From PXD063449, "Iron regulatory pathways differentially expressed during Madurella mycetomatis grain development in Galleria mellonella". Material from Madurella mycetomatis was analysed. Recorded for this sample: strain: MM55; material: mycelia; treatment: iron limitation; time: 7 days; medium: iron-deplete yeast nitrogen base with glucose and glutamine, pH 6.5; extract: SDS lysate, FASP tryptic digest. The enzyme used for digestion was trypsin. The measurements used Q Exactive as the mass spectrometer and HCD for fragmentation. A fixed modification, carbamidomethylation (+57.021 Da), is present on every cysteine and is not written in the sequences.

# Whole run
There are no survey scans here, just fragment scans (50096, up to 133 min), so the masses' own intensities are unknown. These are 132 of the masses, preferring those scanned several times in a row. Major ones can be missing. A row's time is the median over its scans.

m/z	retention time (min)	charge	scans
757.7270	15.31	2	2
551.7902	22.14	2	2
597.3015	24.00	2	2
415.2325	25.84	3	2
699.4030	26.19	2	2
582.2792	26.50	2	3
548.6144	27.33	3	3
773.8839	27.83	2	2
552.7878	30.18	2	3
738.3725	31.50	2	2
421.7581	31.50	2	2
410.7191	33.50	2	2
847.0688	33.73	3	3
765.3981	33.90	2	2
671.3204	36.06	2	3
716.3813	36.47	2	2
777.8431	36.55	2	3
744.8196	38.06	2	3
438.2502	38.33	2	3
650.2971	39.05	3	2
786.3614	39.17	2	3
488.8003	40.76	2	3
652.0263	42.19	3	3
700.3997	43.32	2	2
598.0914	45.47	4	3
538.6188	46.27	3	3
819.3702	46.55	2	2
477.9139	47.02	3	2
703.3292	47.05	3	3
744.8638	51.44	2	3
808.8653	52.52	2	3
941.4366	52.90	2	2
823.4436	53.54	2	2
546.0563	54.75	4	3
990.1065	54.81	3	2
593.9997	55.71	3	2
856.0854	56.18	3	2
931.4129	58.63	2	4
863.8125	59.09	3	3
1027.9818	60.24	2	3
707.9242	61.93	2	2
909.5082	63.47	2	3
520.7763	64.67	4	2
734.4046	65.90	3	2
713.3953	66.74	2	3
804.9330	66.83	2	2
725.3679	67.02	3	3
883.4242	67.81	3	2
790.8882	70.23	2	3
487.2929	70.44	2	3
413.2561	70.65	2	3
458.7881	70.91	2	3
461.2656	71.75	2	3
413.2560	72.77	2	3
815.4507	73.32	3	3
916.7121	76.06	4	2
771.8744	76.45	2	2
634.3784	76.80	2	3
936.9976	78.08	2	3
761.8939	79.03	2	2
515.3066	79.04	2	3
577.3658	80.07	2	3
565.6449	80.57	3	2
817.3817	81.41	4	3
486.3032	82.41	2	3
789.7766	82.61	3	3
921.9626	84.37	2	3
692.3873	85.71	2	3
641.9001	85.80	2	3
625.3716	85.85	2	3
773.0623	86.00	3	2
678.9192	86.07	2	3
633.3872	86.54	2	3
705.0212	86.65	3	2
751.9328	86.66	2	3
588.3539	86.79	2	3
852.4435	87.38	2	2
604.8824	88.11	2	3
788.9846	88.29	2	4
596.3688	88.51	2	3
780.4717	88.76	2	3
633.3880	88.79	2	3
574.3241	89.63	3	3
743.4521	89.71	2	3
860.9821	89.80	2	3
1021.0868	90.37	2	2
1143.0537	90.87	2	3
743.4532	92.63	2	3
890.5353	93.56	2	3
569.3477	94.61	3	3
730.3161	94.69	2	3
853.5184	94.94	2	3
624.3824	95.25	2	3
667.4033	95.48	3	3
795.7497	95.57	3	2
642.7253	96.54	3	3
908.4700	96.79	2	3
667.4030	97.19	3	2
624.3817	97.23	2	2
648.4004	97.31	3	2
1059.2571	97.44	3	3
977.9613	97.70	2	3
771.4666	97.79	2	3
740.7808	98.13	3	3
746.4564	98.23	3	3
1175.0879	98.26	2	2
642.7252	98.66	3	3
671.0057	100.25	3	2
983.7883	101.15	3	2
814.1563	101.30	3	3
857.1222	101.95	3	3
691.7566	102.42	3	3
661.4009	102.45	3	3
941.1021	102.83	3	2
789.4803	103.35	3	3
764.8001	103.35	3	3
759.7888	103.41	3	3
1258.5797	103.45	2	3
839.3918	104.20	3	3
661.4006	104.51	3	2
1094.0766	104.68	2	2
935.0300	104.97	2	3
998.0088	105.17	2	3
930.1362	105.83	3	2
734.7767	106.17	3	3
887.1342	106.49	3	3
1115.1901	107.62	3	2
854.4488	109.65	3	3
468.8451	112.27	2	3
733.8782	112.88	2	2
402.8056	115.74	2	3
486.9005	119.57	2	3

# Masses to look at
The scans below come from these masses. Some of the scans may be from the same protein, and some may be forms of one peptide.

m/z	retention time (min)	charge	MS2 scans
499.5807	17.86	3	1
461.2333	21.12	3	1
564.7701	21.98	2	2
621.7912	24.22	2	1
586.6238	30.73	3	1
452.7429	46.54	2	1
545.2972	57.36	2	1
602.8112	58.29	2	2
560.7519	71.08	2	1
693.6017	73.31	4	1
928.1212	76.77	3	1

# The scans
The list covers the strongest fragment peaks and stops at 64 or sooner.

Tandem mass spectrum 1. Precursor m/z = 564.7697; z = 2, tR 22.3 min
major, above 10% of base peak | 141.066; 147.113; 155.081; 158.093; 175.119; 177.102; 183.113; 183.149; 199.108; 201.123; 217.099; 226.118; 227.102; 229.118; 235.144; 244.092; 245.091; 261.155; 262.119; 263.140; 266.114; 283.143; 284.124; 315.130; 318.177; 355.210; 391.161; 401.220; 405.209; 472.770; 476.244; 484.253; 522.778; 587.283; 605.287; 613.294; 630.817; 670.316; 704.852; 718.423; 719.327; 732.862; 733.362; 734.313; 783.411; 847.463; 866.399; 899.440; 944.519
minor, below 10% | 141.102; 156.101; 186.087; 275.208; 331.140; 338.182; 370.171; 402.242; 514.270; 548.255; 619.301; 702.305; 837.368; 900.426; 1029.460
Interpreted peaks:
| m/z | ion |
|---|---|
| 147.113 | y(1) |
| 235.144 | a(2) |
| 261.155 | y(2) |
| 263.140 | b(2) |
| 315.130 | NEA internal |
| 318.177 | y(3) |
| 391.161 | FNE internal |
| 405.209 | y(4) |
| 476.244 | y(5) |
| 587.283 | y(6)-H2O |
| 605.287 | y(6) |
| 702.305 | y(7)-NH3 |
| 719.327 | y(7) |
| 866.399 | y(8) |
| 1029.460 | y(9) |
Sequence: VYFNEASGNK
Confidence: 0.99
Other contenders: nothing close
Protein: Tubulin beta chain (MMYC01_208387, A0A175W1F8)

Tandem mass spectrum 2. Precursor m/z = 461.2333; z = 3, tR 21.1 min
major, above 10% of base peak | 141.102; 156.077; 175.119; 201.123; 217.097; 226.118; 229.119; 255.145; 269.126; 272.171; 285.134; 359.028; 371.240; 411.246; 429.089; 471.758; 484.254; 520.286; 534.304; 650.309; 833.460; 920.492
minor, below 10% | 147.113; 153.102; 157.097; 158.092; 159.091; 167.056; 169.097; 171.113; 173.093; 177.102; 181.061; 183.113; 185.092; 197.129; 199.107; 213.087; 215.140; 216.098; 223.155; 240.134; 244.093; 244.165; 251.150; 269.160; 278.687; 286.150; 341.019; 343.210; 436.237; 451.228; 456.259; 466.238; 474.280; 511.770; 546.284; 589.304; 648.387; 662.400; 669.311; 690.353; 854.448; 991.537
Interpreted peaks:
| m/z | ion |
|---|---|
| 158.092 | y(1)-NH3 |
| 175.119 | y(1) |
| 216.098 | ASG internal |
| 255.145 | y(2)-NH3 |
| 272.171 | y(2) |
| 371.240 | y(3) |
| 534.304 | y(4) |
| 662.400 | y(5) |
| 833.460 | y(7) |
| 920.492 | y(8) |
| 991.537 | y(9) |
Sequence: FNEASGNKYVPR
Confidence: 0.99
Other contenders: nothing close
Protein: Tubulin beta chain (MMYC01_208387, A0A175W1F8)

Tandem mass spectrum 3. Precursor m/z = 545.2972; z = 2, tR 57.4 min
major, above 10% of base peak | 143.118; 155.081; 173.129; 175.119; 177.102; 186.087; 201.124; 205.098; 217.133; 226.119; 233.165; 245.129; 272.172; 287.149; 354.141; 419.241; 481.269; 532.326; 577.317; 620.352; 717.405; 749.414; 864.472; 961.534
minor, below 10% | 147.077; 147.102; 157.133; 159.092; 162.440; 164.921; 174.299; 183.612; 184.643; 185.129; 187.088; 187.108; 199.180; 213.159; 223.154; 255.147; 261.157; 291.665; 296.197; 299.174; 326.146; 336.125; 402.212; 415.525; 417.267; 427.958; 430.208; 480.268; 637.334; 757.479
Interpreted peaks:
| m/z | ion |
|---|---|
| 226.119 | b(3) |
| 255.147 | y(2)-NH3 |
| 272.172 | y(2) |
| 299.174 | GQL internal |
| 402.212 | y(3)-NH3 |
| 419.241 | y(3) |
| 430.208 | b(5) |
| 481.269 | y(8)++ |
| 532.326 | y(4) |
| 717.405 | y(6) |
| 864.472 | y(7) |
| 961.534 | y(8) |
Sequence: AGPFGQLFRP
Confidence: 0.99
Other contenders: nothing close
Protein: Tubulin beta chain (MMYC01_208387, A0A175W1F8)

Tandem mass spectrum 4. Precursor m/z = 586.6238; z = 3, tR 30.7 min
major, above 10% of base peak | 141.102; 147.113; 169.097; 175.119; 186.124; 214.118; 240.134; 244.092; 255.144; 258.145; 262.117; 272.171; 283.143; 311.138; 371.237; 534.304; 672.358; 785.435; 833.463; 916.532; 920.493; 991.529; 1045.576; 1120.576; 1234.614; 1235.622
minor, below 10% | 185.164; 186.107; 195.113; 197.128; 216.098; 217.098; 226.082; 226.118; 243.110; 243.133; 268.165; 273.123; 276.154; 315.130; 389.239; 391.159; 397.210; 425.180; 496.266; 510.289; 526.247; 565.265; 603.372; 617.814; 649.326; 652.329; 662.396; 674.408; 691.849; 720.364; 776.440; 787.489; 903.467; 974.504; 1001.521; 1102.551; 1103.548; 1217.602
Relative to scan 2, the neutral mass is about 376.17 Da heavier. The peaks in common include that scan's y(1), y(2), y(3), y(4), y(5), y(7), y(8) and y(9).
Interpreted peaks:
| m/z | ion |
|---|---|
| 175.119 | y(1) |
| 186.124 | y(3)++ |
| 197.128 | VP internal |
| 214.118 | b(2) |
| 216.098 | ASG internal |
| 226.082 | NE-H2O internal |
| 244.092 | NE internal |
| 255.144 | y(2)-NH3 |
| 262.117 | FN internal |
| 272.171 | y(2) |
| 283.143 | YF-CO internal |
| 311.138 | YF internal |
| 315.130 | NEA internal |
| 371.237 | y(3) |
| 391.159 | FNE internal |
| 425.180 | YFN internal |
| 496.266 | y(9)++ |
| 534.304 | y(4) |
| 617.814 | y(11)++ |
| 662.396 | y(5) |
| 776.440 | y(6) |
| 833.463 | y(7) |
| 903.467 | y(8)-NH3 |
| 920.493 | y(8) |
| 974.504 | y(9)-NH3 |
| 991.529 | y(9) |
| 1102.551 | y(10)-H2O |
| 1103.548 | y(10)-NH3 |
| 1120.576 | y(10) |
| 1217.602 | y(11)-NH3 |
| 1234.614 | y(11) |
| 1235.622 | y(11) iso1 |
Sequence: NVYFNEASGNKYVPR
Confidence: 0.99
Other contenders: nothing close
Protein: Tubulin beta chain (MMYC01_208387, A0A175W1F8)

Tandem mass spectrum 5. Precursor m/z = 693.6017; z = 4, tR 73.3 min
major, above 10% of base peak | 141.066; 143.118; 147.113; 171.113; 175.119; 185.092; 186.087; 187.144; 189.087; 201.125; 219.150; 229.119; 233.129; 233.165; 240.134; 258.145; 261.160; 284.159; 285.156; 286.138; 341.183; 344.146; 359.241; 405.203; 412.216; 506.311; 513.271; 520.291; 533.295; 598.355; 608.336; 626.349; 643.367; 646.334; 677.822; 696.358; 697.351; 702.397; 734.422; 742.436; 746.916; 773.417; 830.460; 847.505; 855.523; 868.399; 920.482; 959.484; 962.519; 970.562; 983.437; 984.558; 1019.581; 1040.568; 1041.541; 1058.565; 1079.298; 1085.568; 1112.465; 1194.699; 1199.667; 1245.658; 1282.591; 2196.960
Interpreted peaks:
| m/z | ion |
|---|---|
| 147.113 | y(1) |
| 258.145 | a(3) |
| 286.138 | b(3) |
| 341.183 | PDK internal |
| 405.203 | y(3) |
| 513.271 | PDKAT internal |
| 533.295 | y(4) |
| 626.349 | PDKATI internal |
| 696.358 | y(5) |
| 773.417 | b(15)++ |
| 868.399 | y(7) |
| 983.437 | y(8) |
| 1041.541 | b(10)-NH3 |
| 1058.565 | b(10) |
| 1112.465 | y(9) |
| 1282.591 | y(11) |
Sequence: DGLIFPDKATIFVAGIEDGDYKEEK selected as M+1
Confidence: 0.90
Other contenders: nothing close
Protein: type I protein arginine methyltransferase (MMYC01_202342, A0A175WG90)

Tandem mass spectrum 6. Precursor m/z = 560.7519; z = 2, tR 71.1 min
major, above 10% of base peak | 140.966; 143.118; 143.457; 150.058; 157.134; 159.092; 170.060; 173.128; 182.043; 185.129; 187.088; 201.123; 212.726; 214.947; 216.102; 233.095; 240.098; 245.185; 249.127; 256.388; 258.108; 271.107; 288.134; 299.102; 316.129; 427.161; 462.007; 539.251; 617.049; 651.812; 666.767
Interpreted peaks: no ion series assigned
Sequence: none found

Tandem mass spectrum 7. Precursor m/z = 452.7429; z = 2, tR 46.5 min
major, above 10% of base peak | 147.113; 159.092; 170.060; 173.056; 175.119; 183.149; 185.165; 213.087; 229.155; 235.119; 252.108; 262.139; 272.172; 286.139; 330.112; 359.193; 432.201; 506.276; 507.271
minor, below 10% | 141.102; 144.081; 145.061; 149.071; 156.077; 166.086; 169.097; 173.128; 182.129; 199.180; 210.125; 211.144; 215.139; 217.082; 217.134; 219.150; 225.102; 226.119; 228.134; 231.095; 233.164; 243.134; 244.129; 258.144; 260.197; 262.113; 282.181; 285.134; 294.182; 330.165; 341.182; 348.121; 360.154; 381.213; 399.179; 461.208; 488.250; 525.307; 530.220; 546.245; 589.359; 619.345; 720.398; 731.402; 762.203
Interpreted peaks:
| m/z | ion |
|---|---|
| 145.061 | a(2) |
| 147.113 | y(1) |
| 173.056 | b(2) |
| 244.129 | y(2)-H2O |
| 258.144 | a(3) |
| 262.139 | y(2) |
| 286.139 | b(3) |
| 341.182 | y(3)-H2O |
| 359.193 | y(3) |
| 360.154 | FPD internal |
| 381.213 | b(4)-H2O |
| 488.250 | y(4)-H2O |
| 619.345 | y(5) |
Sequence: DGLIFPDK
Confidence: 0.65
Other contenders: nothing close
Protein: type I protein arginine methyltransferase (MMYC01_202342, A0A175WG90), if the peptide is right

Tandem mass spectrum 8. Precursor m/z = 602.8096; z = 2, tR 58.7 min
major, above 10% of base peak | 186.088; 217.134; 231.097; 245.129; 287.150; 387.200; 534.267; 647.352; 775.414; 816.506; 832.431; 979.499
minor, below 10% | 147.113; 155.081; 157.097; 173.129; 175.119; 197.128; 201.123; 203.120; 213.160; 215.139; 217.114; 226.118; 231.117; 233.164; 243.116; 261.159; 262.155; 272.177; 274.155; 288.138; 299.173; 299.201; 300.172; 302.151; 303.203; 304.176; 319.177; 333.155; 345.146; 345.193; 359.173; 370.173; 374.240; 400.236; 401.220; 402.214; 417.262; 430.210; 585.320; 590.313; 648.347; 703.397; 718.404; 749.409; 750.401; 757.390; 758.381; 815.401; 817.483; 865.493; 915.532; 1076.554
Relative to scan 3, this peptide measures about 115.02 Da heavier. The peaks in common include scan 3's b(3) and b(5). Moved by the same mass: that scan's y(2) to 387.200 (y(3) here), y(3) to 534.267 (y(4) here), y(4) to 647.352 (y(5) here), y(6) to 832.431 (y(7) here), y(7) to 979.499 (y(8) here).
Interpreted peaks:
| m/z | ion |
|---|---|
| 155.081 | GP internal |
| 186.088 | GQ internal |
| 217.134 | PF-CO internal |
| 226.118 | b(3) |
| 231.097 | y(2) |
| 233.164 | LF-CO internal |
| 245.129 | PF internal |
| 261.159 | LF internal |
| 299.173 | GQL internal |
| 302.151 | GPF internal |
| 304.176 | FR internal |
| 333.155 | FGQ internal |
| 359.173 | GPFG internal |
| 370.173 | y(3)-NH3 |
| 387.200 | y(3) |
| 402.214 | a(5) |
| 417.262 | LFR internal |
| 430.210 | b(5) |
| 534.267 | y(4) |
| 647.352 | y(5) |
| 758.381 | y(6)-NH3 |
| 775.414 | y(6) |
| 815.401 | y(7)-NH3 |
| 832.431 | y(7) |
| 979.499 | y(8) |
| 1076.554 | y(9) |
Sequence: AGPFGQLFRPD
Confidence: 0.99
Other contenders: nothing close
Protein: Tubulin beta chain (MMYC01_208387, A0A175W1F8)

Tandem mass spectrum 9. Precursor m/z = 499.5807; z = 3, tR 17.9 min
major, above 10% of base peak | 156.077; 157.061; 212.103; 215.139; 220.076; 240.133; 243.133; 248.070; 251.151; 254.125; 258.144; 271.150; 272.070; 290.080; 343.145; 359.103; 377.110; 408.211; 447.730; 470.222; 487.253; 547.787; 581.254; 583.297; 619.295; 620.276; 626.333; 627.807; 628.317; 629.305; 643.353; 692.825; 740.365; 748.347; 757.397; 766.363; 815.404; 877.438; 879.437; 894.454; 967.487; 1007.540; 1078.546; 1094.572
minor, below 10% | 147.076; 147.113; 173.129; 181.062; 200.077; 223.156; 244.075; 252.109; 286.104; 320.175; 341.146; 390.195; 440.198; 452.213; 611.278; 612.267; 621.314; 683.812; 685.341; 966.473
Interpreted peaks:
| m/z | ion |
|---|---|
| 147.113 | y(1) |
| 212.103 | PN internal |
| 215.139 | a(2) |
| 220.076 | CS-CO internal |
| 223.156 | LH-CO internal |
| 243.133 | b(2) |
| 248.070 | CS internal |
| 251.151 | LH internal |
| 252.109 | HN internal |
| 258.144 | y(2)-H2O |
| 271.150 | NR internal |
| 272.070 | EC-H2O internal |
| 290.080 | EC internal |
| 341.146 | PNE internal |
| 359.103 | ECS-H2O internal |
| 377.110 | ECS internal |
| 390.195 | y(3) |
| 408.211 | HNR internal |
| 447.730 | y(7)++ |
| 470.222 | y(4)-NH3 |
| 487.253 | y(4) |
| 547.787 | y(9)++ |
| 619.295 | y(10)-NH3++ |
| 627.807 | y(10)++ |
| 643.353 | y(5) |
| 683.812 | y(11)-NH3++ |
| 740.365 | y(6)-NH3 |
| 757.397 | y(6) |
| 894.454 | y(7) |
| 1007.540 | y(8) |
| 1094.572 | y(9) |
Sequence: IECSLHNRPNEK
Confidence: 0.99
Other contenders: nothing close
Protein: type I protein arginine methyltransferase (MMYC01_202342, A0A175WG90)

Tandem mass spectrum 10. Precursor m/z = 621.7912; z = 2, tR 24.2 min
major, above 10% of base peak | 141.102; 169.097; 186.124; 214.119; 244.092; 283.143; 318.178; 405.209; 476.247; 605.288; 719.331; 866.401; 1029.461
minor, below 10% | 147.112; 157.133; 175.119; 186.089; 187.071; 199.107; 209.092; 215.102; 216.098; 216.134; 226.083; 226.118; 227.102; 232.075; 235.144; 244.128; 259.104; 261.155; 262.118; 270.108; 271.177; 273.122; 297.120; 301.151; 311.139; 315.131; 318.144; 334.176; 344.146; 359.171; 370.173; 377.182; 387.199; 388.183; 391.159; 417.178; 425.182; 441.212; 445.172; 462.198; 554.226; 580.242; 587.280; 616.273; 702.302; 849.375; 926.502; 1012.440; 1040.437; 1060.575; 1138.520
Relative to scan 1, the neutral mass is about 114.04 Da heavier. The peaks in common include that scan's y(2), y(3), y(4), y(5), y(6), y(7), y(8) and y(9). Shifted by that mass: that scan's b(2) to 377.182 (b(3) here).
Interpreted peaks:
| m/z | ion |
|---|---|
| 147.112 | y(1) |
| 186.124 | a(2) |
| 214.119 | b(2) |
| 216.098 | ASG internal |
| 226.083 | NE-H2O internal |
| 244.092 | NE internal |
| 244.128 | y(2)-NH3 |
| 259.104 | SGN internal |
| 261.155 | y(2) |
| 262.118 | FN internal |
| 283.143 | YF-CO internal |
| 297.120 | NEA-H2O internal |
| 301.151 | y(3)-NH3 |
| 311.139 | YF internal |
| 315.131 | NEA internal |
| 318.178 | y(3) |
| 359.171 | b(3)-H2O |
| 377.182 | b(3) |
| 387.199 | y(4)-H2O |
| 388.183 | y(4)-NH3 |
| 391.159 | FNE internal |
| 405.209 | y(4) |
| 425.182 | YFN internal |
| 462.198 | FNEA internal |
| 476.247 | y(5) |
| 554.226 | YFNE internal |
| 587.280 | y(6)-H2O |
| 605.288 | y(6) |
| 702.302 | y(7)-NH3 |
| 719.331 | y(7) |
| 849.375 | y(8)-NH3 |
| 866.401 | y(8) |
| 1012.440 | y(9)-NH3 |
| 1029.461 | y(9) |
Sequence: NVYFNEASGNK
Confidence: 0.99
Other contenders: nothing close
Protein: Tubulin beta chain (MMYC01_208387, A0A175W1F8)

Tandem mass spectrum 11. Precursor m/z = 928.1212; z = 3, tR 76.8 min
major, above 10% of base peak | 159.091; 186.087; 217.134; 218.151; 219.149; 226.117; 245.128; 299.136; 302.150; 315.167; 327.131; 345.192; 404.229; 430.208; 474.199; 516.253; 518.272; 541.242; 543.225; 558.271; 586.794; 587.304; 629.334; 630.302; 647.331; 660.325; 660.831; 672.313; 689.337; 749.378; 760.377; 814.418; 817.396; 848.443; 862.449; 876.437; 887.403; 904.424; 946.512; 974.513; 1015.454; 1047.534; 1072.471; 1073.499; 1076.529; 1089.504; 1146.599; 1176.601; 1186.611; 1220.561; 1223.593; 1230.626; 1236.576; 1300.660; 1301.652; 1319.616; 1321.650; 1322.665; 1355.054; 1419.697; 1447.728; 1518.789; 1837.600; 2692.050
Interpreted peaks:
| m/z | ion |
|---|---|
| 159.091 | immonium W |
| 186.087 | GQ internal |
| 217.134 | PF-CO internal |
| 218.151 | y(2) |
| 226.117 | b(3) |
| 245.128 | PF internal |
| 302.150 | GPF internal |
| 327.131 | PDN internal |
| 404.229 | y(3) |
| 430.208 | b(5) |
| 474.199 | PDNF internal |
| 516.253 | FRPD internal |
| 518.272 | y(4) |
| 541.242 | b(6)-NH3 |
| 558.271 | b(6) |
| 672.313 | y(6)-NH3 |
| 689.337 | y(6) |
| 760.377 | y(7) |
| 817.396 | y(8) |
| 887.403 | y(9)-NH3 |
| 904.424 | y(9) |
| 974.513 | b(9) |
| 1015.454 | y(10)-NH3 |
| 1047.534 | b(20)++ |
| 1072.471 | y(11)-NH3 |
| 1089.504 | y(11) |
| 1186.611 | b(11) |
| 1236.576 | y(12) |
| 1300.660 | b(12) |
| 1301.652 | b(12) iso1 |
| 1447.728 | b(13) |
Sequence: AGPFGQLFRPDNFVFGQSGAGNNWAK
Confidence: 0.99
Other contenders: nothing close
Protein: Tubulin beta chain (MMYC01_208387, A0A175W1F8)

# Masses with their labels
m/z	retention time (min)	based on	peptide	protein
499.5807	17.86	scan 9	IECSLHNRPNEK	type I protein arginine methyltransferase (A0A175WG90)
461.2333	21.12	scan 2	FNEASGNKYVPR	Tubulin beta chain (A0A175W1F8)
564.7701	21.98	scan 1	VYFNEASGNK	Tubulin beta chain (A0A175W1F8)
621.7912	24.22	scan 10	NVYFNEASGNK	Tubulin beta chain (A0A175W1F8)
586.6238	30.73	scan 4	NVYFNEASGNKYVPR	Tubulin beta chain (A0A175W1F8)
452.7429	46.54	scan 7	DGLIFPDK (uncertain)	type I protein arginine methyltransferase (A0A175WG90), if the peptide is right
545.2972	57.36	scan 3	AGPFGQLFRP	Tubulin beta chain (A0A175W1F8)
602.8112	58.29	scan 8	AGPFGQLFRPD	Tubulin beta chain (A0A175W1F8)
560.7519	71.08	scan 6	unassigned	-
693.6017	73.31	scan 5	DGLIFPDKATIFVAGIEDGDYKEEK selected as M+1	type I protein arginine methyltransferase (A0A175WG90)
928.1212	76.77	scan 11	AGPFGQLFRPDNFVFGQSGAGNNWAK	Tubulin beta chain (A0A175W1F8)

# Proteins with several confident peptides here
- Scans 1, 2, 3, 4, 8, 10 and 11: 7 peptides of Tubulin beta chain (MMYC01_208387, A0A175W1F8). These scans cover residues 48-62 and 78-103 of its 447 residues.
- Scans 5 and 9: 2 peptides of type I protein arginine methyltransferase (MMYC01_202342, A0A175WG90). These scans cover residues 150-174 and 293-304 of its 335 residues. Scan 7 may belong here too.